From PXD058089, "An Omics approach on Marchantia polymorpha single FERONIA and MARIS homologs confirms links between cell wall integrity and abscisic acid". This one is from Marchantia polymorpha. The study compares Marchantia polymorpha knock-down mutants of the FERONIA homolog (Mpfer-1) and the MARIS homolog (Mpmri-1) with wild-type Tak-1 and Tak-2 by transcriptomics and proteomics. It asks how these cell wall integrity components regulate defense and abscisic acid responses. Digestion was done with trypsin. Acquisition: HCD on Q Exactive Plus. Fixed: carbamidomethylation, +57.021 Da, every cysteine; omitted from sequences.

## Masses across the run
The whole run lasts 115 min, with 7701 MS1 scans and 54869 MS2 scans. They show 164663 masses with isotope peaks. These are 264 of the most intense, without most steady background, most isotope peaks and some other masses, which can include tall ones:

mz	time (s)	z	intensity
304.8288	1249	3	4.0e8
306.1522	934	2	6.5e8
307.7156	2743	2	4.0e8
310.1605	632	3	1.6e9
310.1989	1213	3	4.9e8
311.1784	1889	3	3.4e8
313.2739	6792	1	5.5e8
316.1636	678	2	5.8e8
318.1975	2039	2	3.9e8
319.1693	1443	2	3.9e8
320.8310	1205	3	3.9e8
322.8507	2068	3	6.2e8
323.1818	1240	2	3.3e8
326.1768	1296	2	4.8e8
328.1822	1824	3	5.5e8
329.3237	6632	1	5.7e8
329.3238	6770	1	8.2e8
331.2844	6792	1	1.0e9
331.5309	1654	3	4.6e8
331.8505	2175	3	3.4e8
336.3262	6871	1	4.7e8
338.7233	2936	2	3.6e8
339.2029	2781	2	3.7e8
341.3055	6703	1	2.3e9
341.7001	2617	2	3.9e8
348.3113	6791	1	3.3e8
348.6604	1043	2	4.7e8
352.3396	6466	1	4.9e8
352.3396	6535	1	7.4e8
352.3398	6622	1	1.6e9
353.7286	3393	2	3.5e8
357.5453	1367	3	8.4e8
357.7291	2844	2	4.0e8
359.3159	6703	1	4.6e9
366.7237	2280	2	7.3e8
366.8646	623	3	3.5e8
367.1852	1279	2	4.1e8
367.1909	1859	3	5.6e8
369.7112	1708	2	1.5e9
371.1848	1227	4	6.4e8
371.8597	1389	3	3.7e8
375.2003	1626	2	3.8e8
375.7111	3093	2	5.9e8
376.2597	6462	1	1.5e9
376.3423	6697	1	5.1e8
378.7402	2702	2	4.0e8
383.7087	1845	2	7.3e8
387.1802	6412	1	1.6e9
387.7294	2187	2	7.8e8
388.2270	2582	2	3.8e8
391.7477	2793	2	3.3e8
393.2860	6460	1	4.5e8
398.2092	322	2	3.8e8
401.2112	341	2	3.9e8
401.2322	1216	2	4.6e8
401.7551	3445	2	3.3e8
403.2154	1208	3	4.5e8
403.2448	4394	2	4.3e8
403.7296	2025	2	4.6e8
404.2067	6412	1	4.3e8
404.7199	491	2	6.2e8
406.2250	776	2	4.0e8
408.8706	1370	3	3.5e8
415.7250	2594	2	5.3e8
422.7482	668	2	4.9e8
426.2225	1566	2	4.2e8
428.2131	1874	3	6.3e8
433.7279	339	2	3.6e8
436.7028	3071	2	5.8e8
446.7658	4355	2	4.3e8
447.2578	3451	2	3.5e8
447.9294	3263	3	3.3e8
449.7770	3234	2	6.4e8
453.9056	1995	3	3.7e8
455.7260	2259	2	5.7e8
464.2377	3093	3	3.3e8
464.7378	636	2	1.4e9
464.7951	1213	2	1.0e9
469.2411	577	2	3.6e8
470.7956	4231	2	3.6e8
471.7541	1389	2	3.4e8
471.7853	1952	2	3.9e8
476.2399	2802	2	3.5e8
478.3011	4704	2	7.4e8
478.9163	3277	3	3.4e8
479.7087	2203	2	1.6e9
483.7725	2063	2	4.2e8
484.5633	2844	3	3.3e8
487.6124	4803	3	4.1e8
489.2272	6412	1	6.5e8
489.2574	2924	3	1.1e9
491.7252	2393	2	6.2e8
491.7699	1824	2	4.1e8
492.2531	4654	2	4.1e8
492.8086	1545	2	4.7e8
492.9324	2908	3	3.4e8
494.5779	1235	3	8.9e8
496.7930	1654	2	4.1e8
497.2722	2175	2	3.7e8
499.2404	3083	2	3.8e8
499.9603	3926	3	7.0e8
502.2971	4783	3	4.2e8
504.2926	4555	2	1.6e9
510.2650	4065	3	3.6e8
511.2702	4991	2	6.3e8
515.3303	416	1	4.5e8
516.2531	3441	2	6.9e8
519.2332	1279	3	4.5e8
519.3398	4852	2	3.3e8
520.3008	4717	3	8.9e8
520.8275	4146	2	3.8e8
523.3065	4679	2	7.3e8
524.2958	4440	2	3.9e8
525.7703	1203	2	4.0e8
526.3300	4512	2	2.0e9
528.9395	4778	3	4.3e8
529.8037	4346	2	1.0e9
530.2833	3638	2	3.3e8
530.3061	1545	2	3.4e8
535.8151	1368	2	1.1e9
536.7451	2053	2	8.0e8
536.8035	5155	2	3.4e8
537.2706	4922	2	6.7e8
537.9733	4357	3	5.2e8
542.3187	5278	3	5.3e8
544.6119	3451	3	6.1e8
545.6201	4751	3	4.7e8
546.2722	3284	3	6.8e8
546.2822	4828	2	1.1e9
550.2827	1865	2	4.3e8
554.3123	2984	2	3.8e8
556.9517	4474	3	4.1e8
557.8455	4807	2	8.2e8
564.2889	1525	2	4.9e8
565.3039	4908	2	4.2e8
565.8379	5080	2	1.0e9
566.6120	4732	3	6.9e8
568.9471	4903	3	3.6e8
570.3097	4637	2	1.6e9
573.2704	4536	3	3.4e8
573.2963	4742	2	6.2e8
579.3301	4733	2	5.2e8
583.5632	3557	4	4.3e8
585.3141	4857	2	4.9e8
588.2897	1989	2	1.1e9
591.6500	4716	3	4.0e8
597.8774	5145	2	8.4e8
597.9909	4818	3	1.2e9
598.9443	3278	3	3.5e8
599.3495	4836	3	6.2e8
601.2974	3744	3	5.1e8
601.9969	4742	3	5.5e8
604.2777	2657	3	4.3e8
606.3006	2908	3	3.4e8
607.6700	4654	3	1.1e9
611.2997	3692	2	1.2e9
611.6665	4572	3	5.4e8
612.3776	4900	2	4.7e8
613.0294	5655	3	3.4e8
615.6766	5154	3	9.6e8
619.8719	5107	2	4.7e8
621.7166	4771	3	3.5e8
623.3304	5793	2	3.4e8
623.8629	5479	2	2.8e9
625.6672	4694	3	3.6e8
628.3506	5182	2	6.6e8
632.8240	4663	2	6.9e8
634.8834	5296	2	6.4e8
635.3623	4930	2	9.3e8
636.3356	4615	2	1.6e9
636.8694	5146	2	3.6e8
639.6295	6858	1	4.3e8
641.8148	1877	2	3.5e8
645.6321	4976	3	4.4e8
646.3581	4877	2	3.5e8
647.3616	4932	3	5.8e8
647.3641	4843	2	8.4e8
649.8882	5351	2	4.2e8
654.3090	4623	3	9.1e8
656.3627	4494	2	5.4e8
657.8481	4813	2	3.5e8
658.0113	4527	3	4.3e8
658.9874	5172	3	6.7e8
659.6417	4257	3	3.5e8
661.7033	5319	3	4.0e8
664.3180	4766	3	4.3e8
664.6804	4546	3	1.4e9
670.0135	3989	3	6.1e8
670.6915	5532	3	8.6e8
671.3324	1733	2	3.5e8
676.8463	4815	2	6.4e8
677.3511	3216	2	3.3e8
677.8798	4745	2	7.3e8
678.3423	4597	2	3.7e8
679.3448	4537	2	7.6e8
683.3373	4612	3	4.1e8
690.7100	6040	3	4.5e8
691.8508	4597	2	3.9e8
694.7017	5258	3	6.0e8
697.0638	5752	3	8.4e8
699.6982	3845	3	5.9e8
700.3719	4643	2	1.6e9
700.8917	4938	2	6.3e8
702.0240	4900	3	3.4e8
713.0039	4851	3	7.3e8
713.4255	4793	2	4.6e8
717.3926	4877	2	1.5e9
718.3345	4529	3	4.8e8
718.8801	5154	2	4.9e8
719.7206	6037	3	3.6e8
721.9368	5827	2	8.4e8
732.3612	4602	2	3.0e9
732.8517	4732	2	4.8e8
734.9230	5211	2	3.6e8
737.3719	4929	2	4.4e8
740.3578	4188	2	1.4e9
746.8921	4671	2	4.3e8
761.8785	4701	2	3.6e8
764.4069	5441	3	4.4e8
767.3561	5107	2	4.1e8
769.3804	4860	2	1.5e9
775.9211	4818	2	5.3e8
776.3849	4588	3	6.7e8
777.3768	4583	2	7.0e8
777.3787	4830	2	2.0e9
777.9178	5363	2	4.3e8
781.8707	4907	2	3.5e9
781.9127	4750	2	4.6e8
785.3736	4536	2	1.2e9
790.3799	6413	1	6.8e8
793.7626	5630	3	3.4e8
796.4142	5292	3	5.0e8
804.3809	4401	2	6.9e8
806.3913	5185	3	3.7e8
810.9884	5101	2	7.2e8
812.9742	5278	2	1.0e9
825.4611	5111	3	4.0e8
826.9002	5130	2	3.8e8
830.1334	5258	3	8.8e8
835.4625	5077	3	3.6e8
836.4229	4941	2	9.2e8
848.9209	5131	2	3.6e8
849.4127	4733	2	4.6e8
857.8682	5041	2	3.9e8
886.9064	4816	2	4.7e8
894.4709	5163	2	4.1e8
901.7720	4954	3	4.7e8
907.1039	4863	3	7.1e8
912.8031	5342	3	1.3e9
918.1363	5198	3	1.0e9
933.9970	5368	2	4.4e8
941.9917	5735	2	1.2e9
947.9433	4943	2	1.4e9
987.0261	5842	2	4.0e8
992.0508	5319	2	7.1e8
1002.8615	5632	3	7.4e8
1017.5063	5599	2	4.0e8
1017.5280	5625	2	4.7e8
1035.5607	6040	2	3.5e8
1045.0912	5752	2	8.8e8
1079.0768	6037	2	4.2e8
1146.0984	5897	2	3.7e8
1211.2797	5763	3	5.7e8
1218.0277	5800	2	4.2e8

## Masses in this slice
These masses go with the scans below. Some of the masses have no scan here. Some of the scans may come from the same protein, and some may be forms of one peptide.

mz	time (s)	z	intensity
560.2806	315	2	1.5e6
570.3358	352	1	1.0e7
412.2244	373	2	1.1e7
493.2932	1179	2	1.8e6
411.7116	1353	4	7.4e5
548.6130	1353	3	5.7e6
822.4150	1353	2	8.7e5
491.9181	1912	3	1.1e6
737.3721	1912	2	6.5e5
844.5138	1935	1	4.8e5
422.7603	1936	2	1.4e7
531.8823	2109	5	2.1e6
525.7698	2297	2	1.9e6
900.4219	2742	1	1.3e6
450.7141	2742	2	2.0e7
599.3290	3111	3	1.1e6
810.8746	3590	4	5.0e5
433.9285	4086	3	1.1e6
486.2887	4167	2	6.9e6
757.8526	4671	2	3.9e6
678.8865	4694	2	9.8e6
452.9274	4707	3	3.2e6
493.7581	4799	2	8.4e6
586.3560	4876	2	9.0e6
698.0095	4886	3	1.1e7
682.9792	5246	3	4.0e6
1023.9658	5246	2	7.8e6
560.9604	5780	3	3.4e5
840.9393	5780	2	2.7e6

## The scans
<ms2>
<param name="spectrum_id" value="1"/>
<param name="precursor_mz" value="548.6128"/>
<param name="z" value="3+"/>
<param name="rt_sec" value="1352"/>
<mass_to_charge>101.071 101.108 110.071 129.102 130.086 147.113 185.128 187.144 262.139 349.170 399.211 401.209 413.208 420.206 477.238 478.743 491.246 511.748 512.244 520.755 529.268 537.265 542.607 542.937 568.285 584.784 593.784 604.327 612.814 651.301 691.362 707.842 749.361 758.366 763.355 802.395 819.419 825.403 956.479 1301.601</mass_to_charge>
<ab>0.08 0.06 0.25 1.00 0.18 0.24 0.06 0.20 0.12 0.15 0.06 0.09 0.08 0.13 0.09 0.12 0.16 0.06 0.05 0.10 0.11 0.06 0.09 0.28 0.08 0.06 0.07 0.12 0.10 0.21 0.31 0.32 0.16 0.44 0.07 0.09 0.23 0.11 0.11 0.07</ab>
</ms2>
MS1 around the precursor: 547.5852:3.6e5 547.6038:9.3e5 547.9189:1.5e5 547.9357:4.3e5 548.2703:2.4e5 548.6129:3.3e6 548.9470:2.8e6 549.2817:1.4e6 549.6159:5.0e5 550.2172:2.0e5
What each peak is:
147.113	y1 +K
262.139	y2 +D
349.170	y3 +S
420.206	y4 +A
491.246	y5 +A
604.327	y6 +L
691.362	y7 +S
819.419	y8 +Q
956.479	y9 +H
478.743	y9++
529.268	y10++ +T
593.784	y11++ +E
1301.601	y12 +D
651.301	y12++
707.842	y13++ +I
758.366	y14++ +T
825.403	b7
413.208	b7++
477.238	b8++ +Q
520.755	b9++ +S
612.814	b11++ +LA
749.361	b14++ +ASD
129.102	y1-H2O
130.086	y1-NH3
802.395	y8-NH3
401.209	y8-H2O++
584.784	y11-H2O++
511.748	b9-H2O++
512.244	b9-NH3++
568.285	b10-H2O++
101.108	a1
542.607	precursor-H2O+++
542.937	precursor-NH3+++
185.128	internal LA
101.071	imm Q
110.071	imm H
Assignment: KTIDETHQSLAASDK
Reliability: almost certain
Other candidates: none
Protein: Methyltransferase (AXG93_3791s1070, A0A176WNM5)

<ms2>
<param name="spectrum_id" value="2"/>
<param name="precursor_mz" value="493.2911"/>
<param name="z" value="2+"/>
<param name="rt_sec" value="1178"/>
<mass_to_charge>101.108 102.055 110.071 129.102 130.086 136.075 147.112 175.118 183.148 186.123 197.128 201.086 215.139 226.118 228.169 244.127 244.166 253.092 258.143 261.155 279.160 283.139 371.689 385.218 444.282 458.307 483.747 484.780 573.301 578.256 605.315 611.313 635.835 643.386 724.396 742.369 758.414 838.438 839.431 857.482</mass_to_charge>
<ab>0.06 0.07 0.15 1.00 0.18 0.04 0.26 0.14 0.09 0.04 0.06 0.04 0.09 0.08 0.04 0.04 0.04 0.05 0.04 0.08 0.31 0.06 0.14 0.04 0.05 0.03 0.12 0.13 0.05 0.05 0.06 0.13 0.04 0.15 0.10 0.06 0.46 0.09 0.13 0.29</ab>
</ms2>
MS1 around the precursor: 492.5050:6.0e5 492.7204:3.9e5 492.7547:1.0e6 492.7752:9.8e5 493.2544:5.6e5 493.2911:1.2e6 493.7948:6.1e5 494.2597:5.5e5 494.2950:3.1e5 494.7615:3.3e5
What each peak is:
175.118	y1 +R
458.307	y4 +AIV
643.386	y6 +GQ
758.414	y7 +D
857.482	y8 +V
228.169	b2 +KV
101.108	a1
484.780	precursor-NH3++
Assignment: KVDGQAIVR
Reliability: almost certain
Other candidates: none
Protein: TATA box binding protein associated factor (TAF) histone-like fold domain-containing protein (AXG93_723s1000, A0A176VBH1)

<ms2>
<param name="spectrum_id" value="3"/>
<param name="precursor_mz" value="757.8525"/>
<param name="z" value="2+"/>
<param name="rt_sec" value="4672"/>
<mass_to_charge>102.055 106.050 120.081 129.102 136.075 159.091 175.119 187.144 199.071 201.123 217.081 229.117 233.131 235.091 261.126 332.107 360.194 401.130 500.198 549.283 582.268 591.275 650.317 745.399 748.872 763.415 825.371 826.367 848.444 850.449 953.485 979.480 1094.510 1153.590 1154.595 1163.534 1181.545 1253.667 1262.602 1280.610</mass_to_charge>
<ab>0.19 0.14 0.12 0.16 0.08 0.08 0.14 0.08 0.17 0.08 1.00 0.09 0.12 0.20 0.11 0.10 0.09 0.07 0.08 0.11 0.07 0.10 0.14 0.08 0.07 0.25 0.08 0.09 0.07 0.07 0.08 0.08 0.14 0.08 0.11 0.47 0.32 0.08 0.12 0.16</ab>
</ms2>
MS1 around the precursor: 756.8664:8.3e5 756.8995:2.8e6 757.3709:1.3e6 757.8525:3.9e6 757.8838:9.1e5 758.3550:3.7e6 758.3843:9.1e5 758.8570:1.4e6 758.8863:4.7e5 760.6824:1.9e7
What each peak is:
106.050	y1 +S
235.091	y2 +E
549.283	b4
650.317	b5 +T
763.415	b6 +I
850.449	b7 +S
979.480	b8 +E
1094.510	b9 +D
1181.545	b10 +S
591.275	b10++
1280.610	b11 +V
217.081	y2-H2O
745.399	b6-H2O
1163.534	b10-H2O
582.268	b10-H2O++
1262.602	b11-H2O
201.123	internal IS
229.117	internal VE
332.107	internal SED
102.055	imm E
120.081	imm F
159.091	imm W
Assignment: KSFWTISEDSVES
Reliability: almost certain
Other candidates: none
Protein: Methyltransferase (AXG93_3791s1070, A0A176WNM5)

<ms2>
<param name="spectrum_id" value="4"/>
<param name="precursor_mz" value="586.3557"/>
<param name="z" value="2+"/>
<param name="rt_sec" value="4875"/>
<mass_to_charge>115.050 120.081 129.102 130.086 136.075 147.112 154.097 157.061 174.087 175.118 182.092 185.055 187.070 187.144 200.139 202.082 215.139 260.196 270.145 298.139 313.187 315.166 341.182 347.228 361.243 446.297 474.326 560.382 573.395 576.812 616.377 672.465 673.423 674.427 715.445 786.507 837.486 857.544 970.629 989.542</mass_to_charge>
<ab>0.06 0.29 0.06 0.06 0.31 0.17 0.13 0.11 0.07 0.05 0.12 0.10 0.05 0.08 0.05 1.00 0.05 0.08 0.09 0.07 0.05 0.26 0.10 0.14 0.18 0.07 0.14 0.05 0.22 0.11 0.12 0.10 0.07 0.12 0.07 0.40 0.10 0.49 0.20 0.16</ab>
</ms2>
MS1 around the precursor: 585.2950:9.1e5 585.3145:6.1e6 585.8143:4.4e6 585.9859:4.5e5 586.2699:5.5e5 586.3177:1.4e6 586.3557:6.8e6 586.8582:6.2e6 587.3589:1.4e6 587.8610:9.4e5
What each peak is:
147.112	y1 +K
260.196	y2 +L
361.243	y3 +T
474.326	y4 +L
573.395	y5 +V
672.465	y6 +V
786.507	y7 +N
857.544	y8 +A
970.629	y9 +L
202.082	b2 +SN
315.166	b3 +L
129.102	y1-H2O
130.086	y1-NH3
185.055	b2-NH3
298.139	b3-NH3
174.087	a2
187.144	internal LT-CO
215.139	internal LT
313.187	internal NVV
Assignment: SNLANVVLTLK
Reliability: almost certain
Other candidates: none
Protein: RNA helicase (AXG93_3253s1250, A0A176WPP0)

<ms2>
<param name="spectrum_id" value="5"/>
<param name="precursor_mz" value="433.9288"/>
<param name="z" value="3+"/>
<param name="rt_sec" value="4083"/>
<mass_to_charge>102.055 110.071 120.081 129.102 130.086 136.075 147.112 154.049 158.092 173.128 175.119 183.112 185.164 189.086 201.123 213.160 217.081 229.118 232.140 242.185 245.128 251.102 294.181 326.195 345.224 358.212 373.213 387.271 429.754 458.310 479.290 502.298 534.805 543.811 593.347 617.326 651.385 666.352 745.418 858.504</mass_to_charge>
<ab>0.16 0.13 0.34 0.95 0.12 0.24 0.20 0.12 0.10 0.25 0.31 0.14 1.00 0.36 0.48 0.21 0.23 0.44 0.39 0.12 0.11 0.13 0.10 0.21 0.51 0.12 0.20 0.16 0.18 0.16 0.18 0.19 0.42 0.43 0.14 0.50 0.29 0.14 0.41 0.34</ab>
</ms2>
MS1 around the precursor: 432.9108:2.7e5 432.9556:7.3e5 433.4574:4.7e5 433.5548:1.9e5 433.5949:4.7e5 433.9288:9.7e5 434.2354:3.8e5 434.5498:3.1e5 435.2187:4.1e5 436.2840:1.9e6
What each peak is:
175.119	y1 +R
387.271	y3 +IV
502.298	y4 +D
617.326	y5 +D
745.418	y6 +K
373.213	y6++
858.504	y7 +L
429.754	y7++
479.290	y8++ +V
543.811	y9++ +E
593.347	y10++ +V
213.160	b2 +LV
158.092	y1-NH3
534.805	y9-H2O++
185.164	a2
201.123	internal VE-CO
229.118	internal VE
242.185	internal LK
102.055	imm E
Assignment: LVEVLKDDIVR with an M+1 precursor
Reliability: almost certain
Other candidates: none
Protein: Myb-like domain-containing protein (AXG93_684s1290, A0A176W6U9)

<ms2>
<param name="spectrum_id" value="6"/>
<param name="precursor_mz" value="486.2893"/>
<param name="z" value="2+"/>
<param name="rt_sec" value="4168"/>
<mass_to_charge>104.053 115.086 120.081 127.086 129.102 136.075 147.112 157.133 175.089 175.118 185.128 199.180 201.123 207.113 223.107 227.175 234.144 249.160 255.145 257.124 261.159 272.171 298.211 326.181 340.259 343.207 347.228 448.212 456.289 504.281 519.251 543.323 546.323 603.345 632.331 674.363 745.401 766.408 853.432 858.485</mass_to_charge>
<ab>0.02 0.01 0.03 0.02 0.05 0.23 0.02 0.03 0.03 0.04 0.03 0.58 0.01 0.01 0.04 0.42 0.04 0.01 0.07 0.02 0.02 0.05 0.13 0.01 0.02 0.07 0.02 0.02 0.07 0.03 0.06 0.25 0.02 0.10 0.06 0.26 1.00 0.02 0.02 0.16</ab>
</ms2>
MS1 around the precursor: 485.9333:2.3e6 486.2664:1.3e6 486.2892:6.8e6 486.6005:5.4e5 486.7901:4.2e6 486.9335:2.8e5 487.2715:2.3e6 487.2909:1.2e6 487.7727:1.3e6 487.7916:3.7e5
What each peak is:
175.118	y1 +R
272.171	y2 +P
343.207	y3 +A
456.289	y4 +L
543.323	y5 +S
674.363	y6 +M
745.401	y7 +A
858.485	y8 +L
227.175	b2 +IL
298.211	b3 +A
255.145	y2-NH3
326.181	y3-NH3
199.180	a2
157.133	internal LA-CO
185.128	internal LA
201.123	internal SL
104.053	imm M
Assignment: ILAMSLAPR
Reliability: almost certain
Other candidates: none
Protein: Methyltransferase (AXG93_3791s1070, A0A176WNM5)
Probably co-isolated: DKFLVSYGGAALSK/3 at m/z 485.93, with y1 147.112, y2 234.144, y3 347.228, b4 504.281, y6 546.323, b5 603.345, y8 766.408, y9 853.432

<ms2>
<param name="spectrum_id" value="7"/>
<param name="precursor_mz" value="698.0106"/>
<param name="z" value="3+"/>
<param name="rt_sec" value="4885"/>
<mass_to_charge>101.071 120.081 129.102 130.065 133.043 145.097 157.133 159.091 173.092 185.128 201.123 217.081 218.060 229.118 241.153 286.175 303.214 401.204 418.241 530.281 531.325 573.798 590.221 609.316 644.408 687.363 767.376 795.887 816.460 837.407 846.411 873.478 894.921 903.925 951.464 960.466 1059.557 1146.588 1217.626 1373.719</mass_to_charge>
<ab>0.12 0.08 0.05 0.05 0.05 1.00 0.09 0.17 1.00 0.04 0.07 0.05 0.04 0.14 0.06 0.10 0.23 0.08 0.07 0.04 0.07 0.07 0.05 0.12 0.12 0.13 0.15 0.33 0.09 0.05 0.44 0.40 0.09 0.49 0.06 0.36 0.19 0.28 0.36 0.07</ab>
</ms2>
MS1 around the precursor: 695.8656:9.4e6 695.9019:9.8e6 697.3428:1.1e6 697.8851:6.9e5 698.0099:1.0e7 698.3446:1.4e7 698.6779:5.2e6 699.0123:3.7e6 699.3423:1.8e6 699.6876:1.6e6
What each peak is:
303.214	y2 +RK
418.241	y3 +D
531.325	y4 +L
644.408	y5 +L
816.460	y7 +GD
873.478	y8 +G
1059.557	y9 +W
530.281	y9++
1146.588	y10 +S
573.798	y10++
1217.626	y11 +A
609.316	y11++
1373.719	y13 +GV
687.363	y13++
767.376	y14++ +C
795.887	y15++ +G
846.411	y16++ +T
903.925	y17++ +D
960.466	y18++ +L
173.092	b2 +TA
286.175	b3 +L
401.204	b4 +D
129.102	y1-H2O
837.407	y16-H2O++
894.921	y17-H2O++
951.464	y18-H2O++
145.097	a2
157.133	internal AL-CO
185.128	internal AL
201.123	internal LD-CO
217.081	internal DT
218.060	internal GC
229.118	internal LD
133.043	imm C(cam)
159.091	imm W
Assignment: TALDTGCGVASWGGDLLDRK
Reliability: almost certain
Other candidates: none
Protein: Methyltransferase (AXG93_3791s1070, A0A176WNM5)

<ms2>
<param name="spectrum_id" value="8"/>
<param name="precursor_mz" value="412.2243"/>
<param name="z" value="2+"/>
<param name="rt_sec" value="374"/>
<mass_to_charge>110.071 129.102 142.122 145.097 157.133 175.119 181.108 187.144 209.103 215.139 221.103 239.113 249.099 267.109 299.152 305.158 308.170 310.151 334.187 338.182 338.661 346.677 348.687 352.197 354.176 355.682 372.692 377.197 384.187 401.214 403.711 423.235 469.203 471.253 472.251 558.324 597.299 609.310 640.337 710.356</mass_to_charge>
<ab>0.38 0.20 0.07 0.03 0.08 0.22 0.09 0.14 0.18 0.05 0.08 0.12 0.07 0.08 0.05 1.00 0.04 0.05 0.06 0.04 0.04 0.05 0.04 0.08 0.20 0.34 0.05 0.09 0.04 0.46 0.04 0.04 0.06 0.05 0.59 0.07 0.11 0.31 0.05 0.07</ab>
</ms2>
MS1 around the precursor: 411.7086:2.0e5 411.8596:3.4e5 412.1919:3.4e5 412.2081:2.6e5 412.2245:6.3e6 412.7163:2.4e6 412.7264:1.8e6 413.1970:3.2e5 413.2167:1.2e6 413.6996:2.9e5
What each peak is:
175.119	y1 +R
401.214	y3 +PE
472.251	y4 +A
609.310	y5 +H
305.158	y5++
710.356	y6 +T
355.682	y6++
215.139	b2 +LT
352.197	b3 +H
423.235	b4 +A
384.187	y3-NH3
346.677	y6-H2O++
334.187	b3-H2O
187.144	a2
403.711	precursor-NH3++
181.108	internal HA-CO
209.103	internal HA
221.103	internal TH-H2O
239.113	internal TH
310.151	internal THA
110.071	imm H
Assignment: LTHAPER
Reliability: almost certain
Other candidates: none
Protein: Methyltransferase (AXG93_3791s1070, A0A176WNM5)

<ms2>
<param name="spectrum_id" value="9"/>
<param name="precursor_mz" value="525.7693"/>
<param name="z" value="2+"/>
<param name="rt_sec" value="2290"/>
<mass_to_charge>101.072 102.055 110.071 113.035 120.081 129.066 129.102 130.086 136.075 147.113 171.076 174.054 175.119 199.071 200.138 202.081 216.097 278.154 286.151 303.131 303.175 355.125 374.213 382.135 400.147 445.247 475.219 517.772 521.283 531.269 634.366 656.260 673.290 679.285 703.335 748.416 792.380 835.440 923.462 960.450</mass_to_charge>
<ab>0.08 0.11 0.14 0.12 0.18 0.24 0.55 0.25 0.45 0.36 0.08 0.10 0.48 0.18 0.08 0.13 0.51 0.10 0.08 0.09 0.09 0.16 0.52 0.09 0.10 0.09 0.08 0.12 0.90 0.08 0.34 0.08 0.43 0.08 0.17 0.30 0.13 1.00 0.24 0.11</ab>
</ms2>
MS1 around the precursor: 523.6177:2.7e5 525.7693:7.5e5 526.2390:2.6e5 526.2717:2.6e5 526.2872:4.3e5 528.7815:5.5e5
What each peak is:
175.119	y1 +R
303.175	y2 +Q
374.213	y3 +A
521.283	y4 +F
634.366	y5 +L
835.440	y7 +SN
216.097	b2 +TN
303.131	b3 +S
286.151	y2-NH3
199.071	b2-NH3
400.147	b4-NH3
202.081	internal NS
101.072	imm Q
120.081	imm F
Assignment: TNSNLFAQR
Reliability: almost certain
Other candidates: none
Protein: Dof-type domain-containing protein (MARPO_0040s0134, A0A2R6X304)

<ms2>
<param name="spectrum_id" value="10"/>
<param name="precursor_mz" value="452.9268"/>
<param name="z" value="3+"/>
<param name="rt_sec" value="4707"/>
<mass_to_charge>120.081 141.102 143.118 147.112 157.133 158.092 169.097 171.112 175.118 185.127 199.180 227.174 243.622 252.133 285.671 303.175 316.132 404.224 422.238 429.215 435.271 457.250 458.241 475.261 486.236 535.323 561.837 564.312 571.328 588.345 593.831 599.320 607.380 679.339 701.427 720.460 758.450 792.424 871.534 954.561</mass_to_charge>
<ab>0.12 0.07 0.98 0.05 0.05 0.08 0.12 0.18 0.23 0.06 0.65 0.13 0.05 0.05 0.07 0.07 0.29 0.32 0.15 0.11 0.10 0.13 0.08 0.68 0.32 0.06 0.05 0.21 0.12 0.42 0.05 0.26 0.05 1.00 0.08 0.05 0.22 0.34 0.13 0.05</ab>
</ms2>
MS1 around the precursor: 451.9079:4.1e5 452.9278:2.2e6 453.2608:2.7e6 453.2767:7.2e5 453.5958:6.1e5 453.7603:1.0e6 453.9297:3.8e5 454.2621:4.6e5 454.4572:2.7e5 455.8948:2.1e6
What each peak is:
175.118	y1 +R
303.175	y2 +Q
404.224	y3 +T
475.261	y4 +A
588.345	y5 +I
701.427	y6 +I
758.450	y7 +G
871.534	y8 +L
593.831	y11++ +PAM[+15.9949]
171.112	b2 +GI
486.236	b5 +PAM[+15.9949]
599.320	b6 +L
158.092	y1-NH3
457.250	y4-H2O
285.671	y5-H2O++
561.837	y11-CH4SO++
422.238	b5-CH4SO
535.323	b6-CH4SO
143.118	a2
458.241	a5
571.328	a6
141.102	internal PA-CO
157.133	internal IA-CO
169.097	internal PA
185.127	internal IA
199.180	internal II-CO
227.174	internal II
316.132	internal PAM[+15.9949]
429.215	internal IPAM[+15.9949]
Assignment: GIPAM[+15.9949]LGIIATQR
Reliability: almost certain
Other candidates: none
Protein: Methyltransferase (AXG93_3791s1070, A0A176WNM5)

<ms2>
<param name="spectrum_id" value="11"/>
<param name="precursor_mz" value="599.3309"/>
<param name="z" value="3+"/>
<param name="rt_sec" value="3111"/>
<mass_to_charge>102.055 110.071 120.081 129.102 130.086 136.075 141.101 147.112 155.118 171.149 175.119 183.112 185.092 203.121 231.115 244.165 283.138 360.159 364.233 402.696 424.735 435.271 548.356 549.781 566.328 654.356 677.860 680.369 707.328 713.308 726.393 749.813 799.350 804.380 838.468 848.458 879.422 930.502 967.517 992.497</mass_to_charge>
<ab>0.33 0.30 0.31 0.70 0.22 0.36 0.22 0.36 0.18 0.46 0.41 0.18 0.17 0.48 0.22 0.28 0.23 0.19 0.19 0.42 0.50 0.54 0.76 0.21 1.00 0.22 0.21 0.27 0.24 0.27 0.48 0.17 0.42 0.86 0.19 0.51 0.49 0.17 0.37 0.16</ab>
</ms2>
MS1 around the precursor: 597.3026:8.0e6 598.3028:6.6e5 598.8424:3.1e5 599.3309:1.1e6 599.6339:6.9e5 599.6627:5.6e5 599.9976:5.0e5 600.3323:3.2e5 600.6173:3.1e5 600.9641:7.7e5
What each peak is:
147.112	y1 +K
244.165	y2 +P
566.328	y5 +PPQ
680.369	y6 +N
848.458	y8 +PA
424.735	y8++
364.233	b3 +ILH
435.271	b4 +A
548.356	b5 +I
129.102	y1-H2O
130.086	y1-NH3
930.502	b9-H2O
283.138	internal PAN
102.055	imm E
110.071	imm H
Assignment: ILHAIPESSPANPPQPK
Reliability: almost certain
Other candidates: none
Protein: Myb-like domain-containing protein (AXG93_684s1290, A0A176W6U9)

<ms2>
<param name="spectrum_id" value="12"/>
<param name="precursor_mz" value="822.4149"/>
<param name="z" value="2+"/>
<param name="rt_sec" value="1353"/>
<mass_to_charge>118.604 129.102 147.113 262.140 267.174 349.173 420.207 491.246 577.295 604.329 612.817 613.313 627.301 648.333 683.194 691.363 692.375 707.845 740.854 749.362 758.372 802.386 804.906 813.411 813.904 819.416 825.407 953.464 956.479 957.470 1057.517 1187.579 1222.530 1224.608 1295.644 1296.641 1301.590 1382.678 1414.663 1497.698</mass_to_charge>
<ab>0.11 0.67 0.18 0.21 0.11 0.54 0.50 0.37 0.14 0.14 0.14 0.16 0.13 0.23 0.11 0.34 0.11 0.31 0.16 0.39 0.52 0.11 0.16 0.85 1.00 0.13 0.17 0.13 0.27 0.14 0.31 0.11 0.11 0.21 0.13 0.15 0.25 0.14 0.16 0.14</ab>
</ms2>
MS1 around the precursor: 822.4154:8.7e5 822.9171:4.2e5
The same neutral mass as scan 1, in a different charge state and at about the same time. Recurring here: that scan's y5, y6, y7, y8, y9, y12, y13++ and y14++.
What each peak is:
147.113	y1 +K
262.140	y2 +D
349.173	y3 +S
420.207	y4 +A
491.246	y5 +A
604.329	y6 +L
691.363	y7 +S
819.416	y8 +Q
956.479	y9 +H
1057.517	y10 +T
1301.590	y12 +DE
1414.663	y13 +I
707.845	y13++
758.372	y14++ +T
825.407	b7
953.464	b8 +Q
577.295	b10++ +SL
1224.608	b11 +A
612.817	b11++
1295.644	b12 +A
648.333	b12++
1382.678	b13 +S
1497.698	b14 +D
749.362	b14++
129.102	y1-H2O
802.386	y8-NH3
740.854	b14-NH3++
813.411	precursor-H2O++
813.904	precursor-NH3++
613.313	b11++ iso1
1296.641	b12 iso1
Assignment: KTIDETHQSLAASDK
Reliability: almost certain
Other candidates: none
Protein: Methyltransferase (AXG93_3791s1070, A0A176WNM5)

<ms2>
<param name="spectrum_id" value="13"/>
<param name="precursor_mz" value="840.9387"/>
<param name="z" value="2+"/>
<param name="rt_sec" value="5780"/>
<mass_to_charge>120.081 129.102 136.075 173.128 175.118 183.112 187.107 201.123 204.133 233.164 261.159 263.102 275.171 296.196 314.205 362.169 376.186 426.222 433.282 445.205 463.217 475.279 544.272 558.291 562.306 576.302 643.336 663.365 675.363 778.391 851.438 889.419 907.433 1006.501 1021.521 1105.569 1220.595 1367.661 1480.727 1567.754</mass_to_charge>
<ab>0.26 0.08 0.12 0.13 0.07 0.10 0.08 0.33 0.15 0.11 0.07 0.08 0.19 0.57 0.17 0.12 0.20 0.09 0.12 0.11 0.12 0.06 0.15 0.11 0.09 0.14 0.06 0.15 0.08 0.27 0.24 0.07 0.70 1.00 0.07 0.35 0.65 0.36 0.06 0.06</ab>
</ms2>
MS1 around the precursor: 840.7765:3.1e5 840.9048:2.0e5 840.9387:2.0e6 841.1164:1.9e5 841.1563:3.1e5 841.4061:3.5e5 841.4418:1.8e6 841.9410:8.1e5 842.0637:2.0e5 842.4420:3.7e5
What each peak is:
204.133	y2 +GK
275.171	y3 +A
663.365	y7
778.391	y8 +D
907.433	y9 +E
1006.501	y10 +V
1105.569	y11 +V
1220.595	y12 +D
1367.661	y13 +F
201.123	b2 +LS
314.205	b3 +L
576.302	b5 +FD
675.363	b6 +V
129.102	y1-H2O
187.107	y2-NH3
889.419	y9-H2O
183.112	b2-H2O
296.196	b3-H2O
558.291	b5-H2O
173.128	a2
233.164	internal LF-CO
261.159	internal LF
263.102	internal FD
362.169	internal FDV
376.186	internal LFD
463.217	internal SLFD
120.081	imm F
Assignment: LSLFDVVEDTSSLAGK
Reliability: almost certain
Other candidates: none
Protein: RNA helicase (AXG93_3253s1250, A0A176WPP0)

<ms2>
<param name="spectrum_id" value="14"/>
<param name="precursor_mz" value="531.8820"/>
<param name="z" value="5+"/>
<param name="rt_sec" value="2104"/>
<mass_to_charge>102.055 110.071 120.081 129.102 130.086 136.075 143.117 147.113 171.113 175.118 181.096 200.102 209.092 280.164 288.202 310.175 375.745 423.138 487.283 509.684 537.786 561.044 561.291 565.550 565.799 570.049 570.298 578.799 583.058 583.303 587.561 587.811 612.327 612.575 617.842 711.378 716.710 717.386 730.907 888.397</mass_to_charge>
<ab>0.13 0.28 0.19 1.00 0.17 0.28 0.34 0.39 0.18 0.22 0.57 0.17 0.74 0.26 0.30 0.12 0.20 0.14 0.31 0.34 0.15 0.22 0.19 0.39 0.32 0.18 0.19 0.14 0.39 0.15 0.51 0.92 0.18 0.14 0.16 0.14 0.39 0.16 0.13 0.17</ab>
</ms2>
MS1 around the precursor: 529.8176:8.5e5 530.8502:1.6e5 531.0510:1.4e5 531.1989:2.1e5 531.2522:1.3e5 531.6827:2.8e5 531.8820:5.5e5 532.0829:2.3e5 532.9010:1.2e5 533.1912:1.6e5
What each peak is: no assignments
Assignment: unknown

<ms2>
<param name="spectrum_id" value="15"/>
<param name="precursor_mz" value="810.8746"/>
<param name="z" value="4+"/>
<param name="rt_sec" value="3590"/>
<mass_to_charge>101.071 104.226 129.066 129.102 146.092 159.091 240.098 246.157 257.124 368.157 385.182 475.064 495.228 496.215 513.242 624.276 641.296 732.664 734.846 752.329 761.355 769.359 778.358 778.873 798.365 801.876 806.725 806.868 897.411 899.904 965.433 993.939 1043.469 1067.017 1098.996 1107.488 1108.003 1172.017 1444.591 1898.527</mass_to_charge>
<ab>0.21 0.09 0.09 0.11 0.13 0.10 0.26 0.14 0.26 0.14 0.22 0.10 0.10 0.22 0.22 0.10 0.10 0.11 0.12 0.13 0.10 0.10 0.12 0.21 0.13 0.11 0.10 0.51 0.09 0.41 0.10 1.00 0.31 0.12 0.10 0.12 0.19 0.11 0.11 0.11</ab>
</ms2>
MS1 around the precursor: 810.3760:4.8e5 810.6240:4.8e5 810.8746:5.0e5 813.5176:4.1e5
What each peak is:
246.157	y2 +AR
734.846	y12++
778.358	y13++ +S
806.868	y14++ +G
899.904	y15++ +W
965.433	y16++ +M
993.939	y17++ +G
1043.469	y18++ +V
1107.488	y19++ +Q
257.124	b2 +QQ
385.182	b3 +Q
513.242	b4 +Q
641.296	b5 +Q
769.359	b6 +Q
897.411	b7 +Q
798.365	y14-NH3++
1098.996	y19-NH3++
240.098	b2-NH3
368.157	b3-NH3
495.228	b4-H2O
496.215	b4-NH3
624.276	b5-NH3
752.329	b6-NH3
101.071	a1
159.091	imm W
Assignment: QQQQQQQQQVGMWGSLEEDQEHRGEAR with an M+2 precursor
Reliability: highly likely
Other candidates: none
Protein: Dof-type domain-containing protein (MARPO_0040s0134, A0A2R6X304)

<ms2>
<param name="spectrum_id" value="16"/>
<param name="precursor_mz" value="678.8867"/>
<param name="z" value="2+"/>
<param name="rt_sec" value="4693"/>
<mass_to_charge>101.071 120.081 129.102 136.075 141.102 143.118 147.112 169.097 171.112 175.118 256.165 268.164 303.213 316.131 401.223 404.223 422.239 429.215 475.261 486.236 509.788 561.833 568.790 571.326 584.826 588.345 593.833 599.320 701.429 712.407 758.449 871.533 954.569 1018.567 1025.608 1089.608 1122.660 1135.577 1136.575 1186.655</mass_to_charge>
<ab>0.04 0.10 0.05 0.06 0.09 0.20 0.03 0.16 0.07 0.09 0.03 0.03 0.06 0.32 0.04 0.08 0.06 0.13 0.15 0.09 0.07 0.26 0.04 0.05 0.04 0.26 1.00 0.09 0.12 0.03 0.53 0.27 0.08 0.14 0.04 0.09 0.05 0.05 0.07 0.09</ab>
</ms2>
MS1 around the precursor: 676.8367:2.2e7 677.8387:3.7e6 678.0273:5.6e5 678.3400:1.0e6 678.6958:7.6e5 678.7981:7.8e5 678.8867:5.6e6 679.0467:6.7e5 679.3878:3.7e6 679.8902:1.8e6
Same neutral mass as scan 10, in a different charge state and at about the same time. Recurring here: that scan's y1, y3, y4, y5, y6, y7, y8 and y11++.
What each peak is:
175.118	y1 +R
404.223	y3 +TQ
475.261	y4 +A
588.345	y5 +I
701.429	y6 +I
758.449	y7 +G
871.533	y8 +L
1018.567	y9 +M[+15.9949]
509.788	y9++
1089.608	y10 +A
1186.655	y11 +P
593.833	y11++
171.112	b2 +GI
268.164	b3 +P
486.236	b5 +AM[+15.9949]
599.320	b6 +L
954.569	y9-CH4SO
1025.608	y10-CH4SO
1122.660	y11-CH4SO
561.833	y11-CH4SO++
584.826	y11-H2O++
422.239	b5-CH4SO
143.118	a2
571.326	a6
141.102	internal PA-CO
169.097	internal PA
316.131	internal PAM[+15.9949]
429.215	internal IPAM[+15.9949]
101.071	imm Q
Assignment: GIPAM[+15.9949]LGIIATQR
Reliability: almost certain
Other candidates: none
Protein: Methyltransferase (AXG93_3791s1070, A0A176WNM5)

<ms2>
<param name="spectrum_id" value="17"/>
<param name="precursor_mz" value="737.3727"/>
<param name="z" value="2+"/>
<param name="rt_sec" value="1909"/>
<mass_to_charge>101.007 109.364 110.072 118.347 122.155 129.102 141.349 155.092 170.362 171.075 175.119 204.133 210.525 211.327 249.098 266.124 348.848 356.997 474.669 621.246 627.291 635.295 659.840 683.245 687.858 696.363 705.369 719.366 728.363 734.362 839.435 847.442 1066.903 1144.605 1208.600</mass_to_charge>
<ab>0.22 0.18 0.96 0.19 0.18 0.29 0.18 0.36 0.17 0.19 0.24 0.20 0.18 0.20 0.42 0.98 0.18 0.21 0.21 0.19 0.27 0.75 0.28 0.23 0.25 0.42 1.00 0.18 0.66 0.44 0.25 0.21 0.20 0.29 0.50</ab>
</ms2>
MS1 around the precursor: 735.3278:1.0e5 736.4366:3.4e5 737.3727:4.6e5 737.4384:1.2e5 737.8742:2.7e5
What each peak is:
204.133	y2 +GK
635.295	y7
734.362	y8 +V
847.442	y9 +L
1208.600	y12 +TM[+15.9949]I
266.124	b2 +HQ
627.291	b5 +TM[+15.9949]I
839.435	b7 +LV
129.102	y1-H2O
1144.605	y12-CH4SO
659.840	y13-H2O++
249.098	b2-NH3
705.369	precursor-CH4SO++
728.363	precursor-H2O++
110.072	imm H
Assignment: HQTM[+15.9949]ILVGETGSGK
Reliability: highly likely
Other candidates: none
Protein: RNA helicase (AXG93_3253s1250, A0A176WPP0)

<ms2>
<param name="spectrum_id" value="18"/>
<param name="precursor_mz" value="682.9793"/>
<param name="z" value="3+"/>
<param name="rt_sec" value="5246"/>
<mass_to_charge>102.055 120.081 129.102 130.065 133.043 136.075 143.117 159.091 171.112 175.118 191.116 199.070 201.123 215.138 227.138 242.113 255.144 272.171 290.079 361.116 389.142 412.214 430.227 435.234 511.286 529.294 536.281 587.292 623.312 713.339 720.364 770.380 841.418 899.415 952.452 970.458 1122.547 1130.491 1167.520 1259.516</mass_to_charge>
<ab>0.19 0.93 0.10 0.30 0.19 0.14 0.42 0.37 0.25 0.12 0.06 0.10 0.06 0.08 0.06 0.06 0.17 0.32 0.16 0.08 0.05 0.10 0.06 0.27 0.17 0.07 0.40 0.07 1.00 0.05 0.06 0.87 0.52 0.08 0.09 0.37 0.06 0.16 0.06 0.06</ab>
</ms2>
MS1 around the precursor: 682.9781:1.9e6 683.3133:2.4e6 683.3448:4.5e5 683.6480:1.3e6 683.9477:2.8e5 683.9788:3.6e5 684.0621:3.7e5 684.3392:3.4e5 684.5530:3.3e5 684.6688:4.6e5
What each peak is:
175.118	y1 +R
272.171	y2 +P
435.234	y3 +Y
536.281	y4 +T
623.312	y5 +S
770.380	y6 +F
841.418	y7 +A
970.458	y8 +E
1130.491	y9 +C
171.112	b2 +GL
430.227	b5 +TGT
529.294	b6 +V
255.144	y2-NH3
952.452	y8-H2O
412.214	b5-H2O
511.286	b6-H2O
713.339	b8-H2O
899.415	b9-H2O
143.117	a2
201.123	internal TV
215.138	internal LT
290.079	internal CE
361.116	internal CEA
389.142	internal SDW
102.055	imm E
120.081	imm F
133.043	imm C(cam)
136.075	imm Y
159.091	imm W
Assignment: GLTGTVSDWCEAFSTYPR
Reliability: almost certain
Other candidates: none
Protein: Methyltransferase (AXG93_3791s1070, A0A176WNM5)

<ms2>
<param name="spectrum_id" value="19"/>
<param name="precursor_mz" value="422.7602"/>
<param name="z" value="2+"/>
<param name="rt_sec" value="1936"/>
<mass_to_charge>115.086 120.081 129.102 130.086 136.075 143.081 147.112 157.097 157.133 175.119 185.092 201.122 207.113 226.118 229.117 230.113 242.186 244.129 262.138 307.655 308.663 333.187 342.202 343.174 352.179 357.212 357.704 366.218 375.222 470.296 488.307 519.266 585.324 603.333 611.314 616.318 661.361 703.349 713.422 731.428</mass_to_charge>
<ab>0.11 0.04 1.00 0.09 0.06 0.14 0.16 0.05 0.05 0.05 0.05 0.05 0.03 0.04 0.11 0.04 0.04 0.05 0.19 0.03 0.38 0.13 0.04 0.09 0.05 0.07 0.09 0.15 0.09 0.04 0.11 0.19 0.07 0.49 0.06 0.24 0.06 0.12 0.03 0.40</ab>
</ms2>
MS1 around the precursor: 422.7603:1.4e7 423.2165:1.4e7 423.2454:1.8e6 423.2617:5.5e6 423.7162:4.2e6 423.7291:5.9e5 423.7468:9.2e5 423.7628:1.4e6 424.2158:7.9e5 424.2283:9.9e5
What each peak is:
147.112	y1 +K
262.138	y2 +D
375.222	y3 +L
488.307	y4 +L
603.333	y5 +D
731.428	y6 +K
366.218	y6++
242.186	b2 +IK
357.212	b3 +D
470.296	b4 +L
129.102	y1-H2O
130.086	y1-NH3
244.129	y2-H2O
585.324	y5-H2O
713.422	y6-H2O
357.704	y6-NH3++
342.202	internal DLL
Assignment: IKDLLDK
Reliability: almost certain
Other candidates: none
Protein: Methyltransferase (AXG93_3791s1070, A0A176WNM5)
Probably co-isolated: AASPWSAR/2 at m/z 423.22, with b2 143.081, y1 175.119, b3 230.113, y3 333.187, y4 519.266, y5 616.318, y6 703.349

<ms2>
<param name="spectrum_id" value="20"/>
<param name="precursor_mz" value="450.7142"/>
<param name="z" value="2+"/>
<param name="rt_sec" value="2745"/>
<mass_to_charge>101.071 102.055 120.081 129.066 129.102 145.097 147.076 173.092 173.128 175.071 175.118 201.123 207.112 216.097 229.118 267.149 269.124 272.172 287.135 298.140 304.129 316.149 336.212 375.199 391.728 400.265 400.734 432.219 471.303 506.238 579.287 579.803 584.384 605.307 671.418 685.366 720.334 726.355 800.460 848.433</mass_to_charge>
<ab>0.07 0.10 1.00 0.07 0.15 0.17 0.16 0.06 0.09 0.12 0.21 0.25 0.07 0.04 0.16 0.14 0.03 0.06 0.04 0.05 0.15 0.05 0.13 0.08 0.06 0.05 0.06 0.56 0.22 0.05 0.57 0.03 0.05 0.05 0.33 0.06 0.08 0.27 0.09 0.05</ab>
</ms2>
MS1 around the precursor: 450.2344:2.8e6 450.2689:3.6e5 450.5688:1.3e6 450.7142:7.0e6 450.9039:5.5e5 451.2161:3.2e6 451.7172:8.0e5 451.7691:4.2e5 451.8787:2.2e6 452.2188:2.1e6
What each peak is:
175.118	y1 +R
375.199	y3 +AE
432.219	y4 +G
579.287	y5 +F
726.355	y6 +F
175.071	b2 +SS
287.135	y2-NH3
304.129	b3-H2O
147.076	a2
101.071	internal GA-CO
129.066	internal GA
102.055	imm E
120.081	imm F
Assignment: SSFFGAER
Reliability: almost certain
Other candidates: none
Protein: Methyltransferase (AXG93_3791s1070, A0A176WNM5)
Probably co-isolated: TAQSIKDVMAER/3 at m/z 450.23, with b2 173.092, y4 506.238, y5 605.307, y6 720.334, y7 848.433

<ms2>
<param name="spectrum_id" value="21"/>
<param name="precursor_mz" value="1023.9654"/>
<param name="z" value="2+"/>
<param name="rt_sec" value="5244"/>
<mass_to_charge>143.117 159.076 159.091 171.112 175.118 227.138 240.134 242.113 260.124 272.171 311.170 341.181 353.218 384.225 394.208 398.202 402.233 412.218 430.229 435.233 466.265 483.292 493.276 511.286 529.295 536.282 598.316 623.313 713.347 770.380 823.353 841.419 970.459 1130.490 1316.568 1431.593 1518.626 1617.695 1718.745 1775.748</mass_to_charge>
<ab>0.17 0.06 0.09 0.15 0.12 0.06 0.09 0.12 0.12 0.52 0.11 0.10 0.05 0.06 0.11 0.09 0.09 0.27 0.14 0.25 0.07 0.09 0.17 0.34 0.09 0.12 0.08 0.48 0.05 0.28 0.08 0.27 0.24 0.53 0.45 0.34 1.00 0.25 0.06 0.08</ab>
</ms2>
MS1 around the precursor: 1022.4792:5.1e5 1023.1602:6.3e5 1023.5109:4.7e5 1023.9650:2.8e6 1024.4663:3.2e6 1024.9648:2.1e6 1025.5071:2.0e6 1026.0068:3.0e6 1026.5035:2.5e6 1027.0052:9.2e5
The same neutral mass as scan 18, in a different charge state and at about the same time. Shared peaks include that scan's y2, y3, y4, y5, y6, y7, y8 and y9.
What each peak is:
175.118	y1 +R
272.171	y2 +P
435.233	y3 +Y
536.282	y4 +T
623.313	y5 +S
770.380	y6 +F
841.419	y7 +A
970.459	y8 +E
1130.490	y9 +C
1316.568	y10 +W
1431.593	y11 +D
1518.626	y12 +S
1617.695	y13 +V
1718.745	y14 +T
171.112	b2 +GL
430.229	b5 +TGT
529.295	b6 +V
1775.748	b16
311.170	b4-H2O
412.218	b5-H2O
511.286	b6-H2O
598.316	b7-H2O
713.347	b8-H2O
143.117	a2
402.233	a5
159.076	internal TG
242.113	internal TGT-H2O
260.124	internal TGT
159.091	imm W
Assignment: GLTGTVSDWCEAFSTYPR
Reliability: almost certain
Other candidates: none
Protein: Methyltransferase (AXG93_3791s1070, A0A176WNM5)

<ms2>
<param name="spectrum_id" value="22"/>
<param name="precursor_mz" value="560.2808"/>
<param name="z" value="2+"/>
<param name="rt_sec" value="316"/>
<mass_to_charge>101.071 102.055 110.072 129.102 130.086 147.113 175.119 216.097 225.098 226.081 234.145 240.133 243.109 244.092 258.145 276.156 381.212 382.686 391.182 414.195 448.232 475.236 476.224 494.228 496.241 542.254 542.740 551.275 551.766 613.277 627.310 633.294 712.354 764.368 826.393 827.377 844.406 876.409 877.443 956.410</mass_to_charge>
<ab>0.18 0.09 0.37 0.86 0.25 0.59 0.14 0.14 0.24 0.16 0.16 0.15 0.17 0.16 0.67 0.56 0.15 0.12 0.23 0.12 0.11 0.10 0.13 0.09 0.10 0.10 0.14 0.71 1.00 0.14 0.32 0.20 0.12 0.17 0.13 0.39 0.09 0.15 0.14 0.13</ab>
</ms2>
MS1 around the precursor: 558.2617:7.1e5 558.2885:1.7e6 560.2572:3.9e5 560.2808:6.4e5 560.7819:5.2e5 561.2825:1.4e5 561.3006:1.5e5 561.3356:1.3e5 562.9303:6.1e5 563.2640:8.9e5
What each peak is:
147.113	y1 +K
276.156	y2 +E
391.182	y3 +D
627.310	y5 +HV
764.368	y6 +H
382.686	y6++
243.109	b2 +QN
844.406	b7
129.102	y1-H2O
130.086	y1-NH3
258.145	y2-H2O
225.098	b2-H2O
226.081	b2-NH3
475.236	b4-H2O
476.224	b4-NH3
712.354	b6-NH3
826.393	b7-H2O
827.377	b7-NH3
414.195	b7-NH3++
101.071	a1
551.275	precursor-H2O++
551.766	precursor-NH3++
102.055	imm E
110.072	imm H
Assignment: QNLHHVDEK
Reliability: almost certain
Other candidates: none
Protein: Dof-type domain-containing protein (MARPO_0040s0134, A0A2R6X304)

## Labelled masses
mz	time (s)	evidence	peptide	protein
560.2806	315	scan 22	QNLHHVDEK	Dof-type domain-containing protein (A0A2R6X304)
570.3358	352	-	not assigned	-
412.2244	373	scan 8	LTHAPER	Methyltransferase (A0A176WNM5)
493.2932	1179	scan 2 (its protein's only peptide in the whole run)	KVDGQAIVR	TATA box binding protein associated factor (TAF) histone-like fold domain-containing protein (A0A176VBH1) (rests on one peptide)
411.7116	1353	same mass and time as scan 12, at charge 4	KTIDETHQSLAASDK	Methyltransferase (A0A176WNM5)
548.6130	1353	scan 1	KTIDETHQSLAASDK	Methyltransferase (A0A176WNM5)
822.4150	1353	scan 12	KTIDETHQSLAASDK	Methyltransferase (A0A176WNM5)
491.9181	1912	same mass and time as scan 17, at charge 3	HQTM[+15.9949]ILVGETGSGK	RNA helicase (A0A176WPP0)
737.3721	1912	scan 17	HQTM[+15.9949]ILVGETGSGK	RNA helicase (A0A176WPP0)
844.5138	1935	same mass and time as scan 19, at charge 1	IKDLLDK	Methyltransferase (A0A176WNM5)
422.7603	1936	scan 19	IKDLLDK	Methyltransferase (A0A176WNM5)
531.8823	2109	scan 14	not assigned	-
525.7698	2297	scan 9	TNSNLFAQR	Dof-type domain-containing protein (A0A2R6X304)
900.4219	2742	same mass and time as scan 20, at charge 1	SSFFGAER	Methyltransferase (A0A176WNM5)
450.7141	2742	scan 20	SSFFGAER	Methyltransferase (A0A176WNM5)
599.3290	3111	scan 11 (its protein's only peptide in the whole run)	ILHAIPESSPANPPQPK	Myb-like domain-containing protein (A0A176W6U9) (rests on one peptide)
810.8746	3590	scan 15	QQQQQQQQQVGMWGSLEEDQEHRGEAR with an M+2 precursor	Dof-type domain-containing protein (A0A2R6X304)
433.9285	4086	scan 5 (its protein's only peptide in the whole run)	LVEVLKDDIVR with an M+1 precursor	Myb-like domain-containing protein (A0A176W6U9) (rests on one peptide)
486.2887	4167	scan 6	ILAMSLAPR	Methyltransferase (A0A176WNM5)
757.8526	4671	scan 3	KSFWTISEDSVES	Methyltransferase (A0A176WNM5)
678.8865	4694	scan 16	GIPAM[+15.9949]LGIIATQR	Methyltransferase (A0A176WNM5)
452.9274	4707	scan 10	GIPAM[+15.9949]LGIIATQR	Methyltransferase (A0A176WNM5)
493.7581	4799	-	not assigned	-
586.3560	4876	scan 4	SNLANVVLTLK	RNA helicase (A0A176WPP0)
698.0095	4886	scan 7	TALDTGCGVASWGGDLLDRK	Methyltransferase (A0A176WNM5)
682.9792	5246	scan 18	GLTGTVSDWCEAFSTYPR	Methyltransferase (A0A176WNM5)
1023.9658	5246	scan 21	GLTGTVSDWCEAFSTYPR	Methyltransferase (A0A176WNM5)
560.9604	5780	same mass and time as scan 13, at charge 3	LSLFDVVEDTSSLAGK	RNA helicase (A0A176WPP0)
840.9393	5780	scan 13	LSLFDVVEDTSSLAGK	RNA helicase (A0A176WPP0)

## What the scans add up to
- Scans 1, 3, 6, 7, 8, 10, 12, 16, 18, 19, 20 and 21: 9 peptides of Methyltransferase (AXG93_3791s1070, A0A176WNM5). These scans cover residues 41-48, 78-92, 229-257, 271-283, 354-360, 436-442, 523-540 and 620-632 of its 632 residues.
- Scans 4, 13 and 17: 3 peptides of RNA helicase (AXG93_3253s1250, A0A176WPP0). These scans cover residues 9-24, 71-84 and 421-431 of its 714 residues.
- Scans 5 and 11: 2 peptides of Myb-like domain-containing protein (AXG93_684s1290, A0A176W6U9). These scans cover residues 25-41 and 299-309 of its 373 residues.
- Scans 9, 15 and 22: 3 peptides of Dof-type domain-containing protein (MARPO_0040s0134, A0A2R6X304). These scans cover residues 29-37 and 307-342 of its 452 residues.